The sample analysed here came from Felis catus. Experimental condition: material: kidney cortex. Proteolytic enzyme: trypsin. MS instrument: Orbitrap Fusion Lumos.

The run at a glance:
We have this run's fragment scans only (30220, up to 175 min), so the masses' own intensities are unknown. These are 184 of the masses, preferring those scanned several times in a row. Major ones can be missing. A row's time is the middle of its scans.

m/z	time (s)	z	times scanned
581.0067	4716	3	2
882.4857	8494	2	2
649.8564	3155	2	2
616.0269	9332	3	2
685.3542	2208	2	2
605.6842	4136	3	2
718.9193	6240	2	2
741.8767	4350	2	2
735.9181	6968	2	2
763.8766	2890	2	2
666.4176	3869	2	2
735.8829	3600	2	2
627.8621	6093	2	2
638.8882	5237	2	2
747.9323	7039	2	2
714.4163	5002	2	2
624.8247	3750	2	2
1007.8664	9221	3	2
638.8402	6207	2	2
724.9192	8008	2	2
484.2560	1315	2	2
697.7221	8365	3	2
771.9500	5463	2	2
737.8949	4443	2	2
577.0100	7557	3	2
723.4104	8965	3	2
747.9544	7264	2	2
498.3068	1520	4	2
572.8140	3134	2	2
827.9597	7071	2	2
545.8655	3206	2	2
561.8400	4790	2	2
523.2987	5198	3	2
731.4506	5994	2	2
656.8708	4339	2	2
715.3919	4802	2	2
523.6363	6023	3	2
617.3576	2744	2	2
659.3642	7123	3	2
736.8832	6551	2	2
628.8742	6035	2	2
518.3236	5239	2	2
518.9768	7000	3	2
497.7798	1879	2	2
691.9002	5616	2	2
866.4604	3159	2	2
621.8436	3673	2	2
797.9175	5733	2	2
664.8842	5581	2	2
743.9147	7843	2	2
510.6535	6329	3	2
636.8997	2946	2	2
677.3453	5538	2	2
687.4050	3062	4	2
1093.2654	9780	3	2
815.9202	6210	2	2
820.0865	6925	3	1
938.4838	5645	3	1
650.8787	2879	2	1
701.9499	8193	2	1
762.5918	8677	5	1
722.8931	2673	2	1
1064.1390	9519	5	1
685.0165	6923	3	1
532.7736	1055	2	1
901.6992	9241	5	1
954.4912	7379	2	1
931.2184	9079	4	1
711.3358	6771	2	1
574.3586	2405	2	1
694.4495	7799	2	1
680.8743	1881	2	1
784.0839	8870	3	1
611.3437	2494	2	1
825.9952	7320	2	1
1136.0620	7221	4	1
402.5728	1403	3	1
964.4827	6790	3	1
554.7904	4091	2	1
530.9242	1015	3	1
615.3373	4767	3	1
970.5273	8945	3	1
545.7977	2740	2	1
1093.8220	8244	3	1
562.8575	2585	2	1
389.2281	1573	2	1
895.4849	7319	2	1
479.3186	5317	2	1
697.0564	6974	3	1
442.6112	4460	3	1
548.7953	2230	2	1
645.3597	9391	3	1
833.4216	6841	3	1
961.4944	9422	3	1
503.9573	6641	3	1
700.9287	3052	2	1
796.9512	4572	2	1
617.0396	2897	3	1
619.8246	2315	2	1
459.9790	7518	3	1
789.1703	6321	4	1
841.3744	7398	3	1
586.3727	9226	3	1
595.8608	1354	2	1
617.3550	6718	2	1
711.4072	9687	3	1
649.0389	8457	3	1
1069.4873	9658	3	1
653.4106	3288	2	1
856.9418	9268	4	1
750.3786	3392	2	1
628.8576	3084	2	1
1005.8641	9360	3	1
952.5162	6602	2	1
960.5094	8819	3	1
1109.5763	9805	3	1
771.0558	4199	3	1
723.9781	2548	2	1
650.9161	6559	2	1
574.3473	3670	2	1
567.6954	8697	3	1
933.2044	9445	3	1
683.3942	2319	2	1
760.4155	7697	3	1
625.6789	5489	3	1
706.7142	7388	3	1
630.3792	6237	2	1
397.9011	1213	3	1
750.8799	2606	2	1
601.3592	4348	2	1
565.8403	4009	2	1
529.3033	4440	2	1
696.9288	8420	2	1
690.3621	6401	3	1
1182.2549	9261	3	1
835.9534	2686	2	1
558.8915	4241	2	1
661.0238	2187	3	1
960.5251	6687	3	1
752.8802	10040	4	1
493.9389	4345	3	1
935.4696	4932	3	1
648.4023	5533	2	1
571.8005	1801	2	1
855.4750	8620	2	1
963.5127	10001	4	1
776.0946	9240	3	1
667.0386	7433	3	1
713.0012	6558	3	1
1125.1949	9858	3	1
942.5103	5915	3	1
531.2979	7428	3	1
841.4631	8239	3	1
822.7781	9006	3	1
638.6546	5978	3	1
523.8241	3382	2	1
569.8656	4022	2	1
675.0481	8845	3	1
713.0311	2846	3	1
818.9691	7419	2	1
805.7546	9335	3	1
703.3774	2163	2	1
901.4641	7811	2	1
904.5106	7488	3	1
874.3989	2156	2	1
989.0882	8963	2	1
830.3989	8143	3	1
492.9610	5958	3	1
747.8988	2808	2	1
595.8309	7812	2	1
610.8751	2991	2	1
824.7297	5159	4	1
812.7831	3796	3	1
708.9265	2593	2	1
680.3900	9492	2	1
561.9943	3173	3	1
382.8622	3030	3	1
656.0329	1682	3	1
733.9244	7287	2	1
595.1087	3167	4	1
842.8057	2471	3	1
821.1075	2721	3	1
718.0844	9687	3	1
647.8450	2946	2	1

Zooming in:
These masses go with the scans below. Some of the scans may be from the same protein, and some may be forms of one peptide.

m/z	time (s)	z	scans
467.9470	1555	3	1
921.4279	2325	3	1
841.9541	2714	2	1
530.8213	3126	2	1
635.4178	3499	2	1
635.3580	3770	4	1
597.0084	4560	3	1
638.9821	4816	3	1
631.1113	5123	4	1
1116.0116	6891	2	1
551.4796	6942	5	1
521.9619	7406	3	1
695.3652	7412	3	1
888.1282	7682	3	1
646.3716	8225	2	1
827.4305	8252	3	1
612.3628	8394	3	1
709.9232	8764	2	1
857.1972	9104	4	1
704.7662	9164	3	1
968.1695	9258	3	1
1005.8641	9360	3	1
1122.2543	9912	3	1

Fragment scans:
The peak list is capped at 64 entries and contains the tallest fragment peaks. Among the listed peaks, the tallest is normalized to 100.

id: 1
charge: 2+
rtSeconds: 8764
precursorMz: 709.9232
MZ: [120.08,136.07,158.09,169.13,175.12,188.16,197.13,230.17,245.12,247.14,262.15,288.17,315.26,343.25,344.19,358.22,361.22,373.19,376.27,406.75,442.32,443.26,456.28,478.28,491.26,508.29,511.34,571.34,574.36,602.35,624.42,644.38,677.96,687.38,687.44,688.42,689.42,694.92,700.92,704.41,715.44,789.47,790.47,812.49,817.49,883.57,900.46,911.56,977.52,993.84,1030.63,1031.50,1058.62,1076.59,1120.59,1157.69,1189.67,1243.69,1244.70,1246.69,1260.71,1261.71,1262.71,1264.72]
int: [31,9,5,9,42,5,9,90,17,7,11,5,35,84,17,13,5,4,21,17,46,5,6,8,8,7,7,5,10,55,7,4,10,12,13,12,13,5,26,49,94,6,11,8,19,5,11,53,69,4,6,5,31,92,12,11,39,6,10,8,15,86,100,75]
Interpretation: [TMT6plex]-LVC[Carbamidomethyl]LPVFVSR
Confidence: secure
From: Chromosome 11 open reading frame 54 (CD1H11orf54, A0ABI7XIT2)
Assignments: 175.12 -> y1 | 262.15 -> y2 | 361.22 -> y3 | 508.29 -> y4 | 704.41 -> y6 | 817.49 -> y7 | 977.52 -> y8 | 1076.59 -> y9 | 343.25 -> b1 | 442.32 -> b2 | 602.35 -> b3 | 715.44 -> b4 | 812.49 -> b5 | 911.56 -> b6 | 1058.62 -> b7 | 1157.69 -> b8 | 158.09 -> y1-NH3 | 245.12 -> y2-NH3 | 344.19 -> y3-NH3 | 491.26 -> y4-NH3 | 687.38 -> y6-NH3 | 315.26 -> a1 | 574.36 -> a3 | 687.44 -> a4 | 883.57 -> a6 | 1030.63 -> a7 | 700.92 -> precursor-H2O(2+) | 169.13 -> int. PV-CO | 197.13 -> int. PV | 247.14 -> int. VF | 373.19 -> int. VC[Carbamidomethyl]L | 443.26 -> int. PVFV | 120.08 -> immonium F | 230.17 -> cleaved tag

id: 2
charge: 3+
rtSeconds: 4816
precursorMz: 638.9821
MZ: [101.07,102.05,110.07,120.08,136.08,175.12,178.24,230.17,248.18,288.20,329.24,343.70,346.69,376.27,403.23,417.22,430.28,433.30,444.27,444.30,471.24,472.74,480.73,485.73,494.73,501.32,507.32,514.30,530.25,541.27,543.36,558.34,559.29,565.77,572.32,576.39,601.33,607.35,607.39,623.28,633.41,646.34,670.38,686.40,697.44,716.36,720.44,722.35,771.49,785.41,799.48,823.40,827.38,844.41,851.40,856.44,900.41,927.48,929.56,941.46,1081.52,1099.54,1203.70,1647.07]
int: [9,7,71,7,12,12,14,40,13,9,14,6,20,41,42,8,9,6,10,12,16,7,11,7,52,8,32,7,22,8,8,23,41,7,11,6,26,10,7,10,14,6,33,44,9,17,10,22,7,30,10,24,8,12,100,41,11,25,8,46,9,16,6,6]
Interpretation: [TMT6plex]-VDDYEHAADYMK[TMT6plex]
Confidence: secure
From: mRNA cap guanine-N(7) methyltransferase (RNMT, A0ABI7WA39)
Assignments: 376.27 -> y1 | 507.32 -> y2 | 670.38 -> y3 | 785.41 -> y4 | 856.44 -> y5 | 927.48 -> y6 | 329.24 -> b1 | 444.27 -> b2 | 559.29 -> b3 | 722.35 -> b4 | 851.40 -> b5 | 494.73 -> b6(2+) | 530.25 -> b7(2+) | 565.77 -> b8(2+) | 623.28 -> b9(2+) | 485.73 -> b6-H2O(2+) | 823.40 -> a5 | 102.05 -> immonium E | 110.07 -> immonium H | 136.08 -> immonium Y | 230.17 -> cleaved tag

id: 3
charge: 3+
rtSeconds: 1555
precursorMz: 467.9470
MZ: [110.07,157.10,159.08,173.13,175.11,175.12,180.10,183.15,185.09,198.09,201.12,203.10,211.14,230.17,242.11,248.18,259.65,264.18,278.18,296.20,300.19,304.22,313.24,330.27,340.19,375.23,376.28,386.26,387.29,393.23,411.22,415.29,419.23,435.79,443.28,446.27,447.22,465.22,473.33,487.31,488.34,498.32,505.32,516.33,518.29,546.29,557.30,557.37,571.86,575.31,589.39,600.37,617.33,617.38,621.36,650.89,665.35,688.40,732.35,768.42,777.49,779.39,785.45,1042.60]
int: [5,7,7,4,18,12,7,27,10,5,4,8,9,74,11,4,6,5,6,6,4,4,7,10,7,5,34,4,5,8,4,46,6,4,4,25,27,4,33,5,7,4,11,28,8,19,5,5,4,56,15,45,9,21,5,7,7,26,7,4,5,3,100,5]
Interpretation: unidentified

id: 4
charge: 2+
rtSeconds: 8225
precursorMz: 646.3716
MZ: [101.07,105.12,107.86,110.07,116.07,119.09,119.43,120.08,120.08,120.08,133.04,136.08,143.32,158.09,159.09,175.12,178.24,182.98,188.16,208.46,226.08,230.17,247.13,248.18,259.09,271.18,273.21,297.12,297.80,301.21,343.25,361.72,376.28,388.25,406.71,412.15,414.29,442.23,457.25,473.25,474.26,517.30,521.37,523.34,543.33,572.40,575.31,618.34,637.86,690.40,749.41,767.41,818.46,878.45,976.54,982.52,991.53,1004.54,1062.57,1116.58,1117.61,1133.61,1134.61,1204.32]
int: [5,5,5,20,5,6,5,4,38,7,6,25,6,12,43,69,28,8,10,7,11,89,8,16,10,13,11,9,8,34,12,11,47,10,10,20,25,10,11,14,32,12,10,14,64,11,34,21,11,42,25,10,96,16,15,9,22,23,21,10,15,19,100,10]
Interpretation: [TMT6plex]-ALEFQWLR
Confidence: secure
From: Melanoma cell adhesion molecule (MCAM, A0ABI7YRR8)
Assignments: 175.12 -> y1 | 749.41 -> y5 | 878.45 -> y6 | 991.53 -> y7 | 301.21 -> b1 | 414.29 -> b2 | 543.33 -> b3 | 690.40 -> b4 | 818.46 -> b5 | 1004.54 -> b6 | 1117.61 -> b7 | 158.09 -> y1-NH3 | 271.18 -> y2-NH3 | 457.25 -> y3-NH3 | 273.21 -> a1 | 976.54 -> a6 | 101.07 -> immonium Q | 120.08 -> immonium F | 159.09 -> immonium W | 230.17 -> cleaved tag

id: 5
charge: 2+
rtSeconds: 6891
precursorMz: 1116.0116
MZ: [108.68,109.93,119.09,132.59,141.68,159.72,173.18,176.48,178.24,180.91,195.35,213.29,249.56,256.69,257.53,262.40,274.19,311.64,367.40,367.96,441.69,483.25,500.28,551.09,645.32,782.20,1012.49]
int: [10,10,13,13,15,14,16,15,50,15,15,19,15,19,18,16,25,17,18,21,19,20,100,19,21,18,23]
Interpretation: [TMT6plex]-WNDNC[Carbamidomethyl]PNWNSVDPEVR
Confidence: uncertain
From: Calpain-2 catalytic subunit (CAPN2, A0ABI7WJN4), if the peptide is right
Assignments: 274.19 -> y2 | 500.28 -> y4 | 645.32 -> b3 | 483.25 -> y4-NH3

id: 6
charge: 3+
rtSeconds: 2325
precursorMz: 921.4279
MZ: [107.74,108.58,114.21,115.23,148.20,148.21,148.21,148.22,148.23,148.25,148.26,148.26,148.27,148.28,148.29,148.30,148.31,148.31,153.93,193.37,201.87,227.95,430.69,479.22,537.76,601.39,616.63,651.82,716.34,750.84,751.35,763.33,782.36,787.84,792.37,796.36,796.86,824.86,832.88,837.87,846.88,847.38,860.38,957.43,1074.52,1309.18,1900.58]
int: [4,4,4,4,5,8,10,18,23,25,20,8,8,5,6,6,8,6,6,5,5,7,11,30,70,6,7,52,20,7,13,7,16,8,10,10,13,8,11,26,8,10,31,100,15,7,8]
Interpretation: [TMT6plex]-RGEQC[Carbamidomethyl]VDIDEC[Carbamidomethyl]TIPPYC[Carbamidomethyl]HQR
Confidence: probable
From: EGF-like domain-containing protein (EFEMP1, A0ABI7VR07)
Assignments: 763.33 -> y5 | 860.38 -> y6 | 430.69 -> y6(2+) | 957.43 -> y7 | 479.22 -> y7(2+) | 1074.52 -> b7 | 537.76 -> b7(2+) | 651.82 -> b9(2+) | 716.34 -> b10(2+) | 796.36 -> b11(2+) | 846.88 -> b12(2+) | 787.84 -> b11-NH3(2+) | 837.87 -> b12-H2O(2+) | 796.86 -> b11(2+) M+1 | 847.38 -> b12(2+) M+1

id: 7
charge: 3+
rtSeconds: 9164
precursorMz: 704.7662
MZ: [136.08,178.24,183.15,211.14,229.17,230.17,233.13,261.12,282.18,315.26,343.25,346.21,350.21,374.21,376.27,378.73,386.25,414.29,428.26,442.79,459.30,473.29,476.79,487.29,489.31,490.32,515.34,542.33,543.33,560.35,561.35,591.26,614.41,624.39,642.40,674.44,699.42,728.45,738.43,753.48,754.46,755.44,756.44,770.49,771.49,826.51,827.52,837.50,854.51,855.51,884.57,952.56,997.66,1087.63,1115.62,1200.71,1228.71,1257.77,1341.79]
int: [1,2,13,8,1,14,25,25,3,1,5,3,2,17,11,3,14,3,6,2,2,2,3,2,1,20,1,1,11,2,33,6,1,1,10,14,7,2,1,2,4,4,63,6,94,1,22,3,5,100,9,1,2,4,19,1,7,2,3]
Interpretation: [TMT6plex]-IAEVGGVPYLLPLANK[TMT6plex]
Confidence: secure
From: Chromosome 11 open reading frame 54 (CD1H11orf54, A0ABI7XIT2)
Assignments: 376.27 -> y1 | 490.32 -> y2 | 561.35 -> y3 | 674.44 -> y4 | 771.49 -> y5 | 386.25 -> y5(2+) | 884.57 -> y6 | 442.79 -> y6(2+) | 997.66 -> y7 | 1257.77 -> y9 | 343.25 -> b1 | 414.29 -> b2 | 543.33 -> b3 | 642.40 -> b4 | 699.42 -> b5 | 756.44 -> b6 | 855.51 -> b7 | 952.56 -> b8 | 1115.62 -> b9 | 1228.71 -> b10 | 1341.79 -> b11 | 473.29 -> y2-NH3 | 754.46 -> y5-NH3 | 624.39 -> b4-H2O | 738.43 -> b6-H2O | 837.50 -> b7-H2O | 315.26 -> a1 | 515.34 -> a3 | 614.41 -> a4 | 728.45 -> a6 | 827.52 -> a7 | 1087.63 -> a9 | 1200.71 -> a10 | 183.15 -> int. LP-CO | 211.14 -> int. LP | 233.13 -> int. PY-CO | 261.12 -> int. PY | 282.18 -> int. PLA | 374.21 -> int. PYL | 487.29 -> int. PYLL | 136.08 -> immonium Y | 230.17 -> cleaved tag

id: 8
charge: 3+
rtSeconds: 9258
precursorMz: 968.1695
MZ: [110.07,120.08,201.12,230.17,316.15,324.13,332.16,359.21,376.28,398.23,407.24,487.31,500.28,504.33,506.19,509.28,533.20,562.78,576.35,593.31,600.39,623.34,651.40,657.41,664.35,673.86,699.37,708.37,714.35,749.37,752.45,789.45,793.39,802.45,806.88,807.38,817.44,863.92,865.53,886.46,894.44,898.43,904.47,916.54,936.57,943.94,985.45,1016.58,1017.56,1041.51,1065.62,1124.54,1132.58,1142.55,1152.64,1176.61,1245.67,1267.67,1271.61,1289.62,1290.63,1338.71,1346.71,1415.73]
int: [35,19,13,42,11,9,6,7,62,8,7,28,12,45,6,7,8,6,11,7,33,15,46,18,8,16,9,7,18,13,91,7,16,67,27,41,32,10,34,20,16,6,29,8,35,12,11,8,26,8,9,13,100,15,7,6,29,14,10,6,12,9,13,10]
Interpretation: [TMT6plex]-GSLLGC[Carbamidomethyl]SIDITSMADSEAITFQK[TMT6plex]
Confidence: secure
From: Calpain-2 catalytic subunit (CAPN2, A0ABI7WJN4)
Assignments: 376.28 -> y1 | 504.33 -> y2 | 651.40 -> y3 | 752.45 -> y4 | 865.53 -> y5 | 936.57 -> y6 | 1065.62 -> y7 | 1152.64 -> y8 | 1267.67 -> y9 | 1338.71 -> y10 | 487.31 -> b3 | 600.39 -> b4 | 657.41 -> b5 | 817.44 -> b6 | 904.47 -> b7 | 1017.56 -> b8 | 1132.58 -> b9 | 1245.67 -> b10 | 1346.71 -> b11 | 886.46 -> b7-H2O | 1415.73 -> b12-H2O | 789.45 -> a6 | 201.12 -> int. SL | 316.15 -> int. SID | 120.08 -> immonium F | 230.17 -> cleaved tag
Further peaks fit a co-eluting peptide: [TMT6plex]-EFSAETFTFHADLC[Carbamidomethyl]TLPEAEK[TMT6plex] (3+), giving 576.35 -> y3 | 593.31 -> b3 | 664.35 -> b4 | 793.39 -> b5 | 802.45 -> y5 | 894.44 -> b6 | 1016.58 -> y7 | 1041.51 -> b7 | 1142.55 -> b8 | 1176.61 -> y8 | 1289.62 -> b9

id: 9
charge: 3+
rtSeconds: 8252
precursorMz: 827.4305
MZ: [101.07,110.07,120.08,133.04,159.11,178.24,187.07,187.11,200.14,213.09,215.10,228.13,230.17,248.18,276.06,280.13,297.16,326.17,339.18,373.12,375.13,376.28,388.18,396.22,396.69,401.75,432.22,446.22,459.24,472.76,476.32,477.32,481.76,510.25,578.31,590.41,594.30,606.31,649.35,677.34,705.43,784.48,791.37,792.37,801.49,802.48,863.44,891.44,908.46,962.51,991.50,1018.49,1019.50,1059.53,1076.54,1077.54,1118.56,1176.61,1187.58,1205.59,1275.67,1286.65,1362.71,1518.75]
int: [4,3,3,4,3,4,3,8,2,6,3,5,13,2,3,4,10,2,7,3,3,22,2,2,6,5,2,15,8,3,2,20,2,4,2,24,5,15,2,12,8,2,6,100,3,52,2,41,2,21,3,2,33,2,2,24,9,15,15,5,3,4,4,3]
Interpretation: [TMT6plex]-DNFADVQVSVVDC[Carbamidomethyl]PDLTK[TMT6plex]
Confidence: secure
From: Chromosome 11 open reading frame 54 (CD1H11orf54, A0ABI7XIT2)
Assignments: 376.28 -> y1 | 477.32 -> y2 | 590.41 -> y3 | 705.43 -> y4 | 802.48 -> y5 | 401.75 -> y5(2+) | 962.51 -> y6 | 481.76 -> y6(2+) | 1077.54 -> y7 | 1176.61 -> y8 | 1275.67 -> y9 | 1362.71 -> y10 | 459.24 -> b2 | 606.31 -> b3 | 677.34 -> b4 | 792.37 -> b5 | 891.44 -> b6 | 1019.50 -> b7 | 1118.56 -> b8 | 1205.59 -> b9 | 1518.75 -> b12 | 784.48 -> y5-H2O | 472.76 -> y6-H2O(2+) | 1059.53 -> y7-H2O | 1187.58 -> b9-H2O | 1286.65 -> b10-H2O | 578.31 -> a3 | 649.35 -> a4 | 863.44 -> a6 | 991.50 -> a7 | 159.11 -> int. VS-CO | 187.07 -> int. AD | 187.11 -> int. VS | 200.14 -> int. VQ-CO | 213.09 -> int. PD | 215.10 -> int. DV | 228.13 -> int. VQ | 276.06 -> int. DC[Carbamidomethyl] | 326.17 -> int. PDL | 373.12 -> int. DC[Carbamidomethyl]P | 375.13 -> int. VDC[Carbamidomethyl] | 101.07 -> immonium Q | 120.08 -> immonium F | 133.04 -> immonium C(cam) | 230.17 -> cleaved tag

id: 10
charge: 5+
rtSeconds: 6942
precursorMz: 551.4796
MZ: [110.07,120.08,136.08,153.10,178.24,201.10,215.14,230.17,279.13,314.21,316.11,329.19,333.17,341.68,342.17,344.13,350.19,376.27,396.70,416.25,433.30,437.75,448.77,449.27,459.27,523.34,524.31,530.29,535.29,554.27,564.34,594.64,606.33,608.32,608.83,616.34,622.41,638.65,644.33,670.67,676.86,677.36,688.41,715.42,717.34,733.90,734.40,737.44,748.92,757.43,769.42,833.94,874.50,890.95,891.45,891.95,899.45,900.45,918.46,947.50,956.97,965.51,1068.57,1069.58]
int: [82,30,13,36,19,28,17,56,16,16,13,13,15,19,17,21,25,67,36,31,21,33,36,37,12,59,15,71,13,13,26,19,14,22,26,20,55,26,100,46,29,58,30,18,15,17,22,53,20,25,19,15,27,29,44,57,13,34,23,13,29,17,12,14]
Interpretation: [TMT6plex]-WNNTPMDEALHFGHHDVFK[TMT6plex]
Confidence: secure
From: glutaminase (GLS, A0ABI7ZHV7)
Assignments: 376.27 -> y1 | 523.34 -> y2 | 622.41 -> y3 | 737.44 -> y4 | 874.50 -> y5 | 437.75 -> y5(2+) | 1068.57 -> y7 | 608.32 -> y8(2+) | 676.86 -> y9(2+) | 890.95 -> y13(2+) | 416.25 -> b1 | 530.29 -> b2 | 644.33 -> b3 | 616.34 -> a3 | 918.46 -> precursor(3+) | 316.11 -> int. DEA | 344.13 -> int. PMD | 110.07 -> immonium H | 120.08 -> immonium F | 230.17 -> cleaved tag | 608.83 -> y8(2+) M+1 | 891.45 -> y13(2+) M+1 | 891.95 -> y13(2+) M+2 | 1069.58 -> y7 M+1

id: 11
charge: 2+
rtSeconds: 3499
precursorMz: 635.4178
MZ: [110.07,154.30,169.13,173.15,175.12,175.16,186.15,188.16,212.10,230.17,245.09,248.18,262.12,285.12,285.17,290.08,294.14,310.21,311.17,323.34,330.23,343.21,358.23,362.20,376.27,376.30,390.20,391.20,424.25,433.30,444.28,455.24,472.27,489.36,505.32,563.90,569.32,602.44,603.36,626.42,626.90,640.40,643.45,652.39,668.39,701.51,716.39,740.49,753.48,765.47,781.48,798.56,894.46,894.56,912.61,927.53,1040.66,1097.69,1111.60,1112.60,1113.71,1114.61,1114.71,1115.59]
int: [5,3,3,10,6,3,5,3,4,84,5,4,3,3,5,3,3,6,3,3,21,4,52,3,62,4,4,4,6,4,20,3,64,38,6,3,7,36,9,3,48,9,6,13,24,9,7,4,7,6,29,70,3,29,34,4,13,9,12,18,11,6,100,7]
Interpretation: [TMT6plex]-QNPVLLK[TMT6plex]
Confidence: uncertain
Other candidates: [TMT6plex]-QNPLVLK[TMT6plex] (outside chance)
Assignments (top candidate): 376.27 -> y1 | 489.36 -> y2 | 602.44 -> y3 | 701.51 -> y4 | 798.56 -> y5 | 912.61 -> y6 | 358.23 -> b1 | 472.27 -> b2 | 569.32 -> b3 | 668.39 -> b4 | 781.48 -> b5 | 894.56 -> b6 | 455.24 -> b2-NH3 | 330.23 -> a1 | 444.28 -> a2 | 640.40 -> a4 | 753.48 -> a5 | 626.42 -> precursor-H2O(2+) | 626.90 -> precursor-NH3(2+) | 212.10 -> int. NP | 310.21 -> int. PVL | 311.17 -> int. NPV | 424.25 -> int. NPVL | 230.17 -> cleaved tag

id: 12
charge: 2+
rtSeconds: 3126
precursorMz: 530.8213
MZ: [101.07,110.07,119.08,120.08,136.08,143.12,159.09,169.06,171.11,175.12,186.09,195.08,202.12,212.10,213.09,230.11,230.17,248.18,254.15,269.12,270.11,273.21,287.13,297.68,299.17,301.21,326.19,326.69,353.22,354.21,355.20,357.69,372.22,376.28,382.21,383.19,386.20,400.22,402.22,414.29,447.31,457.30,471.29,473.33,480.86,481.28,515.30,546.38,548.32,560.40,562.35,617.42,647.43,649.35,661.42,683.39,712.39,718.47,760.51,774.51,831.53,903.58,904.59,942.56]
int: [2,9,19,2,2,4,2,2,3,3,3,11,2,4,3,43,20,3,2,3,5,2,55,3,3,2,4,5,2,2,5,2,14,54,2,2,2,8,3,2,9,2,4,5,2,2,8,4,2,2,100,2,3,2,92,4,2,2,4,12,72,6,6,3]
Interpretation: TQGIVWK[TMT6plex]
Confidence: secure
From: Calpain-2 catalytic subunit (CAPN2, A0ABI7WJN4)
Assignments: 376.28 -> y1 | 562.35 -> y2 | 661.42 -> y3 | 774.51 -> y4 | 831.53 -> y5 | 230.11 -> b2 | 287.13 -> b3 | 400.22 -> b4 | 942.56 -> y6-NH3 | 212.10 -> b2-H2O | 213.09 -> b2-NH3 | 269.12 -> b3-H2O | 270.11 -> b3-NH3 | 382.21 -> b4-H2O | 383.19 -> b4-NH3 | 481.28 -> b5-H2O | 202.12 -> a2 | 372.22 -> a4 | 143.12 -> int. GI-CO | 171.11 -> int. GI | 186.09 -> int. QG | 299.17 -> int. QGI | 101.07 -> immonium Q | 159.09 -> immonium W | 230.17 -> cleaved tag

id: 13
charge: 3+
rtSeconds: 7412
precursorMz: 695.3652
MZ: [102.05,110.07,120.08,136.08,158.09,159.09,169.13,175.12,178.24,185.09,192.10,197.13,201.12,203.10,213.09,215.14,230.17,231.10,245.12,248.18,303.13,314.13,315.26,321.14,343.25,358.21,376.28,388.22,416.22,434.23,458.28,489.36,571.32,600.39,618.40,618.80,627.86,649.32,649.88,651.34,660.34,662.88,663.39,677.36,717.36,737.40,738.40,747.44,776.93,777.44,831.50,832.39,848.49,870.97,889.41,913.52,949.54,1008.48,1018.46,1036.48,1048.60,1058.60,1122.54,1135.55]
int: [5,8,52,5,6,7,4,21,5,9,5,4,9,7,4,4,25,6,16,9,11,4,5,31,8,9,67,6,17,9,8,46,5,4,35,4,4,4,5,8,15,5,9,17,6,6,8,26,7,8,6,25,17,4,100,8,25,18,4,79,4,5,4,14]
Interpretation: [TMT6plex]-IDSDGDGFVTTEELK[TMT6plex]
Confidence: secure
From: EF-hand domain-containing protein (RCN1, A0ABI7XJI8)
Assignments: 376.28 -> y1 | 489.36 -> y2 | 618.40 -> y3 | 747.44 -> y4 | 848.49 -> y5 | 949.54 -> y6 | 343.25 -> b1 | 458.28 -> b2 | 660.34 -> b4 | 717.36 -> b5 | 832.39 -> b6 | 889.41 -> b7 | 1036.48 -> b8 | 1135.55 -> b9 | 600.39 -> y3-H2O | 1018.46 -> b8-H2O | 315.26 -> a1 | 1008.48 -> a8 | 185.09 -> int. TT-H2O | 201.12 -> int. VT | 203.10 -> int. TT | 213.09 -> int. TE-H2O | 231.10 -> int. TE | 102.05 -> immonium E | 120.08 -> immonium F | 230.17 -> cleaved tag

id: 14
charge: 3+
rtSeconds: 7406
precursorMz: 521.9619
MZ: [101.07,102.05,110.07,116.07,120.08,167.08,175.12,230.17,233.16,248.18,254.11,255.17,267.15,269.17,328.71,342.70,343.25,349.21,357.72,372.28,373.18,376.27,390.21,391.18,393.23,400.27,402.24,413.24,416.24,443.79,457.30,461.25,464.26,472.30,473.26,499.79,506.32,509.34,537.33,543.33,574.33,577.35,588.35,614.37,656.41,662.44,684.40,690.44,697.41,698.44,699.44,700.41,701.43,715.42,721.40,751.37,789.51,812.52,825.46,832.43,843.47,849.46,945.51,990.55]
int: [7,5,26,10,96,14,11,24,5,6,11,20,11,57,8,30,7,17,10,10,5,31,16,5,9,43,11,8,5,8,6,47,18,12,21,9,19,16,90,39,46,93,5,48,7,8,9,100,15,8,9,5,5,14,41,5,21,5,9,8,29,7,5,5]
Interpretation: [TMT6plex]-LEAATQFLASQR
Confidence: secure
From: Protoporphyrinogen oxidase (PPOX, A0ABI7Y4G5)
Assignments: 175.12 -> y1 | 390.21 -> y3 | 461.25 -> y4 | 574.33 -> y5 | 721.40 -> y6 | 849.46 -> y7 | 343.25 -> b1 | 472.30 -> b2 | 543.33 -> b3 | 614.37 -> b4 | 715.42 -> b5 | 843.47 -> b6 | 990.55 -> b7 | 373.18 -> y3-NH3 | 832.43 -> y7-NH3 | 697.41 -> b5-H2O | 825.46 -> b6-H2O | 101.07 -> immonium Q | 102.05 -> immonium E | 120.08 -> immonium F | 230.17 -> cleaved tag

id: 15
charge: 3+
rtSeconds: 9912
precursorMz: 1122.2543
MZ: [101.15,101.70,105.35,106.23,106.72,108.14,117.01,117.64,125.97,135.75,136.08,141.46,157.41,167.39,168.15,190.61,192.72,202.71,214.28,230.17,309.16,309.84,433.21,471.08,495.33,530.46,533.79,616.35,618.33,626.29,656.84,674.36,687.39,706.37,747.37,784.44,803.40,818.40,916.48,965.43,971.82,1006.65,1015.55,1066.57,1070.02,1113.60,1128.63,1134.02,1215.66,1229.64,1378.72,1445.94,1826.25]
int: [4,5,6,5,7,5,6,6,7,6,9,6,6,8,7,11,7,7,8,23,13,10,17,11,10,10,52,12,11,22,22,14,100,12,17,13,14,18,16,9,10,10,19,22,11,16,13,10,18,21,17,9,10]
Interpretation: [TMT6plex]-VGETAPPNAYTVTDLVEYSIVIEQLSNGR
Confidence: probable
From: Dolichyl-diphosphooligosaccharide--protein glycosyltransferase 48 kDa subunit (DDOST, A0ABI7ZZI5)
Assignments: 433.21 -> y4 | 674.36 -> y6 | 803.40 -> y7 | 916.48 -> y8 | 1015.55 -> y9 | 1128.63 -> y10 | 1215.66 -> y11 | 1378.72 -> y12 | 616.35 -> b4 | 687.39 -> b5 | 784.44 -> b6 | 1066.57 -> b9 | 1229.64 -> b10 | 309.16 -> int. PPN | 136.08 -> immonium Y | 230.17 -> cleaved tag

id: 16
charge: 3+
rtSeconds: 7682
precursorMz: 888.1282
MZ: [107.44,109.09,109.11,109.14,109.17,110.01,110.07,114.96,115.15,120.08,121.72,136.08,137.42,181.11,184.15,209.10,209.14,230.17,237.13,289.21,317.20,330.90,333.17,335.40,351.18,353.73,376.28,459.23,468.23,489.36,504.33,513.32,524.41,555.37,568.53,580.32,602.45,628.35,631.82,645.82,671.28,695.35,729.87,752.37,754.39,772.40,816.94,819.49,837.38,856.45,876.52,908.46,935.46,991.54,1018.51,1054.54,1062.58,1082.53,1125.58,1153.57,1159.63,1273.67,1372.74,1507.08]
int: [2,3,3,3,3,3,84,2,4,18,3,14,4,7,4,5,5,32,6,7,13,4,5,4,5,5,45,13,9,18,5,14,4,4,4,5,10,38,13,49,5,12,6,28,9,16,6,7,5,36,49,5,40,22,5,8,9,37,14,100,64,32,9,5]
Interpretation: [TMT6plex]-SPVN[Deamidated]GSYFAHVNPADGGC[Carbamidomethyl]LLK[TMT6plex]
Confidence: secure
From: Chromosome 11 open reading frame 54 (CD1H11orf54, A0ABI7XIT2)
Assignments: 376.28 -> y1 | 489.36 -> y2 | 602.45 -> y3 | 819.49 -> y5 | 876.52 -> y6 | 991.54 -> y7 | 1062.58 -> y8 | 1159.63 -> y9 | 580.32 -> y9(2+) | 1273.67 -> y10 | 1372.74 -> y11 | 317.20 -> b1 | 513.32 -> b3 | 628.35 -> b4 | 772.40 -> b6 | 935.46 -> b7 | 1082.53 -> b8 | 1153.57 -> b9 | 645.82 -> b10(2+) | 695.35 -> b11(2+) | 752.37 -> b12(2+) | 754.39 -> b6-H2O | 289.21 -> a1 | 1054.54 -> a8 | 1125.58 -> a9 | 181.11 -> int. AH-CO | 209.10 -> int. AH | 209.14 -> int. HV-CO | 237.13 -> int. HV | 351.18 -> int. HVN | 110.07 -> immonium H | 120.08 -> immonium F | 136.08 -> immonium Y | 230.17 -> cleaved tag

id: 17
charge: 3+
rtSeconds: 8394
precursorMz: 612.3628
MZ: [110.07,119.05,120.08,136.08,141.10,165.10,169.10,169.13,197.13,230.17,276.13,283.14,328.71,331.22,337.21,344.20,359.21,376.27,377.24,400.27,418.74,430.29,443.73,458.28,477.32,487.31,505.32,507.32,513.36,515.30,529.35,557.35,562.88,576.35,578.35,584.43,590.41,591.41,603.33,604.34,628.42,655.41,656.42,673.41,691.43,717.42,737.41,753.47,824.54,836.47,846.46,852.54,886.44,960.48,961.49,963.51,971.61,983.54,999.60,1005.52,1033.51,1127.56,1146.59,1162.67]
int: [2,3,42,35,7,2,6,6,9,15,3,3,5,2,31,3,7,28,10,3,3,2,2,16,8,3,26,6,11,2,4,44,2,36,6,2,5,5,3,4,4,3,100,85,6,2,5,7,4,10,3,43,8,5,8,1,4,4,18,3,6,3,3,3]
Interpretation: [TMT6plex]-EVVVPVFYPAEK[TMT6plex]
Confidence: secure
From: Melanoma cell adhesion molecule (MCAM, A0ABI7YRR8)
Assignments: 376.27 -> y1 | 505.32 -> y2 | 576.35 -> y3 | 673.41 -> y4 | 337.21 -> y4(2+) | 836.47 -> y5 | 418.74 -> y5(2+) | 983.54 -> y6 | 359.21 -> b1 | 458.28 -> b2 | 557.35 -> b3 | 656.42 -> b4 | 753.47 -> b5 | 852.54 -> b6 | 999.60 -> b7 | 1162.67 -> b8 | 487.31 -> y2-H2O | 331.22 -> a1 | 430.29 -> a2 | 529.35 -> a3 | 628.42 -> a4 | 824.54 -> a6 | 971.61 -> a7 | 141.10 -> int. PA-CO | 169.10 -> int. PA | 169.13 -> int. VP-CO | 197.13 -> int. VP | 344.20 -> int. PVF | 120.08 -> immonium F | 136.08 -> immonium Y | 230.17 -> cleaved tag
Further peaks fit a co-eluting peptide: [TMT6plex]-IGDEGQGFIIAMK[TMT6plex] (3+), giving 400.27 -> b2 | 507.32 -> y2 | 515.30 -> b3 | 578.35 -> y3 | 691.43 -> y4 | 886.44 -> b7 | 1033.51 -> b8 | 1146.59 -> b9

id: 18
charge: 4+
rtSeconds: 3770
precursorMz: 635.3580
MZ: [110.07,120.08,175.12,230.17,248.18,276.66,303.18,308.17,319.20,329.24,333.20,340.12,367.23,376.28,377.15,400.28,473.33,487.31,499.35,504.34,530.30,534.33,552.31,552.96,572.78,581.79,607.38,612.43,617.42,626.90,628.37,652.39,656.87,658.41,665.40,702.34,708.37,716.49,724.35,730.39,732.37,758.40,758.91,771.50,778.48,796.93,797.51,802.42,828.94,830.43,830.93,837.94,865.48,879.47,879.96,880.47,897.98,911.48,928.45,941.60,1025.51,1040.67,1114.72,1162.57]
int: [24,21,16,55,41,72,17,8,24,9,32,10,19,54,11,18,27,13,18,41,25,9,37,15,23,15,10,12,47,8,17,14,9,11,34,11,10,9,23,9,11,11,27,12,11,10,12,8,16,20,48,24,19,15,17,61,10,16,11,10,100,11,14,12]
Interpretation: [TMT6plex]-HYGDK[TMT6plex]PVGM[Oxidation]GGTFVIQK[TMT6plex] via the M+1 peak
Confidence: secure
From: Chromosome 11 open reading frame 54 (CD1H11orf54, A0ABI7XIT2)
Assignments: 376.28 -> y1 | 504.34 -> y2 | 617.42 -> y3 | 716.49 -> y4 | 367.23 -> b1 | 702.34 -> b4 | 628.37 -> b7(2+) | 656.87 -> b8(2+) | 730.39 -> b9(2+) | 758.91 -> b10(2+) | 837.94 -> b12(2+) | 911.48 -> b13(2+) | 487.31 -> y2-NH3 | 828.94 -> b12-H2O(2+) | 110.07 -> immonium H | 120.08 -> immonium F | 230.17 -> cleaved tag

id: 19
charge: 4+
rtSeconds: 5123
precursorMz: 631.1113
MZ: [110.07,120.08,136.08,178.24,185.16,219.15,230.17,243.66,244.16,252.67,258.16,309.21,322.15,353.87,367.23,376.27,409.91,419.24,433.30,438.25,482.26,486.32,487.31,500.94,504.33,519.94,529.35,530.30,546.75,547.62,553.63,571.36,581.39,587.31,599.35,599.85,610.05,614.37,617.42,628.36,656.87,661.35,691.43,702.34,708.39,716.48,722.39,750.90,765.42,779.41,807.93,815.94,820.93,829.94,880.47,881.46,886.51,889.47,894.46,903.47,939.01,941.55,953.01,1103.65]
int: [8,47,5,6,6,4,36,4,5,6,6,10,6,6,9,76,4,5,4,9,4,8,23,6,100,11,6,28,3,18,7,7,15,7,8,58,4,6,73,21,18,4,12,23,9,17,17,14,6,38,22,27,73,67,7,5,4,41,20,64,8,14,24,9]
Interpretation: [TMT6plex]-HYGDK[TMT6plex]PVGMGGTFVIQK[TMT6plex]
Confidence: secure
From: Chromosome 11 open reading frame 54 (CD1H11orf54, A0ABI7XIT2)
Assignments: 376.27 -> y1 | 504.33 -> y2 | 252.67 -> y2(2+) | 617.42 -> y3 | 309.21 -> y3(2+) | 716.48 -> y4 | 367.23 -> b1 | 587.31 -> b3 | 702.34 -> b4 | 353.87 -> b5(3+) | 628.36 -> b7(2+) | 419.24 -> b7(3+) | 656.87 -> b8(2+) | 438.25 -> b8(3+) | 722.39 -> b9(2+) | 750.90 -> b10(2+) | 500.94 -> b10(3+) | 779.41 -> b11(2+) | 519.94 -> b11(3+) | 829.94 -> b12(2+) | 553.63 -> b12(3+) | 903.47 -> b13(2+) | 953.01 -> b14(2+) | 486.32 -> y2-H2O | 487.31 -> y2-NH3 | 244.16 -> y2-NH3(2+) | 820.93 -> b12-H2O(2+) | 894.46 -> b13-H2O(2+) | 110.07 -> immonium H | 120.08 -> immonium F | 136.08 -> immonium Y | 230.17 -> cleaved tag

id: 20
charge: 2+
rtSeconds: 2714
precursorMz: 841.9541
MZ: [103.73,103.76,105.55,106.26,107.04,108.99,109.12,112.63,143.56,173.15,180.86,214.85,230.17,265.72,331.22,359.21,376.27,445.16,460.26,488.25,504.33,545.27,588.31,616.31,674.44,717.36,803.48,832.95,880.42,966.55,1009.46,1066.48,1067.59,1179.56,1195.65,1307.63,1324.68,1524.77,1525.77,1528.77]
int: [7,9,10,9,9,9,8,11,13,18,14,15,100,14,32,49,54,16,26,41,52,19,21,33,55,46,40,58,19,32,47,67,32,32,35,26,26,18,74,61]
Interpretation: [TMT6plex]-EEQESQAIYK[TMT6plex]
Confidence: uncertain
From: Neurocalcin-delta (NCALD, A0ABI7Z0S1), if the peptide is right
Assignments: 376.27 -> y1 | 1067.59 -> y7 | 1195.65 -> y8 | 1324.68 -> y9 | 359.21 -> b1 | 488.25 -> b2 | 616.31 -> b3 | 1307.63 -> b9 | 331.22 -> a1 | 460.26 -> a2 | 588.31 -> a3 | 832.95 -> precursor-H2O(2+) | 230.17 -> cleaved tag

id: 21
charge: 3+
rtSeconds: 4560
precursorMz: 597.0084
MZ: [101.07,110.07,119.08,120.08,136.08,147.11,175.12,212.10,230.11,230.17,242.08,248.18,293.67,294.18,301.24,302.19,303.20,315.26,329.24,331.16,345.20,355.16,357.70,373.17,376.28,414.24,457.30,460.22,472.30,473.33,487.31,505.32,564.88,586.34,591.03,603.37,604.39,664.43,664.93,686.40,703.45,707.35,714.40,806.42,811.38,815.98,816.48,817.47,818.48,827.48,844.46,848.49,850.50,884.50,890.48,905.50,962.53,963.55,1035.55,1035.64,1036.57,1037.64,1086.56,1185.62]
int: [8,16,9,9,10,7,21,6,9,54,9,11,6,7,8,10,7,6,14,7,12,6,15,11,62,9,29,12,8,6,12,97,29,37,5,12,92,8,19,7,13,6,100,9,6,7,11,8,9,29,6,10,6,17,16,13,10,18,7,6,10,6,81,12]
Interpretation: [TMT6plex]-VQEQLGSDVVEK[TMT6plex]
Confidence: secure
From: Phosphomannomutase (PMM2, A0ABI7WP65)
Assignments: 376.28 -> y1 | 505.32 -> y2 | 604.39 -> y3 | 703.45 -> y4 | 818.48 -> y5 | 962.53 -> y7 | 329.24 -> b1 | 457.30 -> b2 | 586.34 -> b3 | 714.40 -> b4 | 827.48 -> b5 | 884.50 -> b6 | 1086.56 -> b8 | 1185.62 -> b9 | 487.31 -> y2-H2O | 294.18 -> y3-NH3(2+) | 301.24 -> a1 | 686.40 -> a4 | 373.17 -> int. LGSD | 101.07 -> immonium Q | 230.17 -> cleaved tag

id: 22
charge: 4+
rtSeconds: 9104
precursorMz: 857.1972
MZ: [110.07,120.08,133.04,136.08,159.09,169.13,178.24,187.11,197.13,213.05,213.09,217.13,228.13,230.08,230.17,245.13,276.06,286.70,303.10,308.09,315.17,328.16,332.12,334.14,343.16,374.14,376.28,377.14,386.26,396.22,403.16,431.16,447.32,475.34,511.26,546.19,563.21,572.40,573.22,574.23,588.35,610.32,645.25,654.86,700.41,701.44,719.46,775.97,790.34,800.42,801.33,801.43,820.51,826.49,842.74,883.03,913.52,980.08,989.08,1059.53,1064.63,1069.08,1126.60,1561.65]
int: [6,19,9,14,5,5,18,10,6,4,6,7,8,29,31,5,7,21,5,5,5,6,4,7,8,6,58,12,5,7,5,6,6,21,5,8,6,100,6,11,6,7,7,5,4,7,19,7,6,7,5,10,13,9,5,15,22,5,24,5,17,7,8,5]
Interpretation: DNFADVQVSVVDC[Carbamidomethyl]PDLTK[TMT6plex]EPFTFPVK[TMT6plex]
Confidence: secure
From: Chromosome 11 open reading frame 54 (CD1H11orf54, A0ABI7XIT2)
Assignments: 376.28 -> y1 | 475.34 -> y2 | 572.40 -> y3 | 286.70 -> y3(2+) | 719.46 -> y4 | 820.51 -> y5 | 1064.63 -> y7 | 775.97 -> y9(2+) | 826.49 -> y10(2+) | 883.03 -> y11(2+) | 989.08 -> y13(2+) | 1069.08 -> y14(2+) | 1126.60 -> y15(2+) | 230.08 -> b2 | 377.14 -> b3 | 563.21 -> b5 | 790.34 -> b7 | 980.08 -> y13-H2O(2+) | 213.05 -> b2-NH3 | 431.16 -> b4-NH3 | 546.19 -> b5-NH3 | 645.25 -> b6-NH3 | 169.13 -> int. PV-CO | 187.11 -> int. VS | 197.13 -> int. PV | 213.09 -> int. PD | 217.13 -> int. PF-CO | 228.13 -> int. VQ | 245.13 -> int. PF | 276.06 -> int. DC[Carbamidomethyl] | 315.17 -> int. QVS | 334.14 -> int. FAD | 343.16 -> int. DVQ | 588.35 -> int. TK[TMT6plex]E | 701.44 -> int. LTK[TMT6plex]E | 913.52 -> int. PDLTK[TMT6plex]E | 120.08 -> immonium F | 133.04 -> immonium C(cam) | 230.17 -> cleaved tag

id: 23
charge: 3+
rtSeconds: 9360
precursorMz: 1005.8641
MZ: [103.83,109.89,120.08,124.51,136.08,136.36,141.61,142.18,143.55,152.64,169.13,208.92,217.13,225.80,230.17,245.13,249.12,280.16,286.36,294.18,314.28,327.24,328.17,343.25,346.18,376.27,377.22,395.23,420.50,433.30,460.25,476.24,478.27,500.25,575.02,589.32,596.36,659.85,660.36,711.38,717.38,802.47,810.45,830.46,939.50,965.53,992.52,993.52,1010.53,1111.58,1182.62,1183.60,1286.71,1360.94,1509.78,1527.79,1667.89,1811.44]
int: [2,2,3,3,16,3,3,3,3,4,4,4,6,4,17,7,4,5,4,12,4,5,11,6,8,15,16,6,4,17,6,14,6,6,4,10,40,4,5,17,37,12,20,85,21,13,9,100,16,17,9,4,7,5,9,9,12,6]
Interpretation: [TMT6plex]-MDIAGIYPPVTTPFTATAEVDYGK[TMT6plex]
Confidence: secure
From: 4-hydroxy-2-oxoglutarate aldolase 1 (HOGA1, A0ABI7Y8B5)
Assignments: 376.27 -> y1 | 433.30 -> y2 | 596.36 -> y3 | 711.38 -> y4 | 810.45 -> y5 | 939.50 -> y6 | 1010.53 -> y7 | 1111.58 -> y8 | 1182.62 -> y9 | 1527.79 -> y12 | 476.24 -> b2 | 589.32 -> b3 | 660.36 -> b4 | 717.38 -> b5 | 830.46 -> b6 | 993.52 -> b7 | 1286.71 -> b10 | 992.52 -> y7-H2O | 1509.78 -> y12-H2O | 802.47 -> a6 | 965.53 -> a7 | 217.13 -> int. PF-CO | 245.13 -> int. PF | 249.12 -> int. FT | 294.18 -> int. PPV | 328.17 -> int. TPF-H2O | 346.18 -> int. TPF | 395.23 -> int. PPVT | 120.08 -> immonium F | 136.08 -> immonium Y | 230.17 -> cleaved tag

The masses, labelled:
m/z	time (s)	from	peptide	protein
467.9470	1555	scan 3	unlabelled	-
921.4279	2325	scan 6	[TMT6plex]-RGEQC[Carbamidomethyl]VDIDEC[Carbamidomethyl]TIPPYC[Carbamidomethyl]HQR	EFEMP1
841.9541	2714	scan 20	[TMT6plex]-EEQESQAIYK[TMT6plex] (only a guess)	NCALD, if the peptide is right
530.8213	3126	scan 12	TQGIVWK[TMT6plex]	CAPN2
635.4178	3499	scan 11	[TMT6plex]-QNPVLLK[TMT6plex] (uncertain)	-
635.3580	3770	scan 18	[TMT6plex]-HYGDK[TMT6plex]PVGM[Oxidation]GGTFVIQK[TMT6plex] via the M+1 peak	CD1H11orf54
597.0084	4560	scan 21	[TMT6plex]-VQEQLGSDVVEK[TMT6plex]	PMM2
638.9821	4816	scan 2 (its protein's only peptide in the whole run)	[TMT6plex]-VDDYEHAADYMK[TMT6plex]	RNMT (rests on one peptide)
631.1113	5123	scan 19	[TMT6plex]-HYGDK[TMT6plex]PVGMGGTFVIQK[TMT6plex]	CD1H11orf54
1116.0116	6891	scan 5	[TMT6plex]-WNDNC[Carbamidomethyl]PNWNSVDPEVR (uncertain)	CAPN2, if the peptide is right
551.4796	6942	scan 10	[TMT6plex]-WNNTPMDEALHFGHHDVFK[TMT6plex]	GLS
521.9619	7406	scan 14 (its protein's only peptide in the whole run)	[TMT6plex]-LEAATQFLASQR	PPOX (rests on one peptide)
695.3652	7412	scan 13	[TMT6plex]-IDSDGDGFVTTEELK[TMT6plex]	RCN1
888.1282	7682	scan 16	[TMT6plex]-SPVN[Deamidated]GSYFAHVNPADGGC[Carbamidomethyl]LLK[TMT6plex]	CD1H11orf54
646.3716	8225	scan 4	[TMT6plex]-ALEFQWLR	MCAM
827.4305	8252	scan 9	[TMT6plex]-DNFADVQVSVVDC[Carbamidomethyl]PDLTK[TMT6plex]	CD1H11orf54
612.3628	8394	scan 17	[TMT6plex]-EVVVPVFYPAEK[TMT6plex]	MCAM
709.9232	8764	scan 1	[TMT6plex]-LVC[Carbamidomethyl]LPVFVSR	CD1H11orf54
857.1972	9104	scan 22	DNFADVQVSVVDC[Carbamidomethyl]PDLTK[TMT6plex]EPFTFPVK[TMT6plex]	CD1H11orf54
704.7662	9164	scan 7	[TMT6plex]-IAEVGGVPYLLPLANK[TMT6plex]	CD1H11orf54
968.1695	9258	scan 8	[TMT6plex]-GSLLGC[Carbamidomethyl]SIDITSMADSEAITFQK[TMT6plex]	CAPN2
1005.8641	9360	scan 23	[TMT6plex]-MDIAGIYPPVTTPFTATAEVDYGK[TMT6plex]	HOGA1
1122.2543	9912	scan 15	[TMT6plex]-VGETAPPNAYTVTDLVEYSIVIEQLSNGR	DDOST

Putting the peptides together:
- Scans 1, 7, 9, 16, 18, 19 and 22: 6 peptides of Chromosome 11 open reading frame 54 (CD1H11orf54, A0ABI7XIT2). These scans cover residues 9-34, 42-57, 106-126, 178-194 and 230-239 of its 298 residues.
- Scans 4 and 17: 2 peptides of Melanoma cell adhesion molecule (MCAM, A0ABI7YRR8). These scans cover residues 240-251 and 372-379 of its 685 residues.
- Scans 8 and 12: 2 peptides of Calpain-2 catalytic subunit (CAPN2, A0ABI7WJN4). These scans cover residues 70-76 and 235-257 of its 804 residues. Scan 5 may belong here too.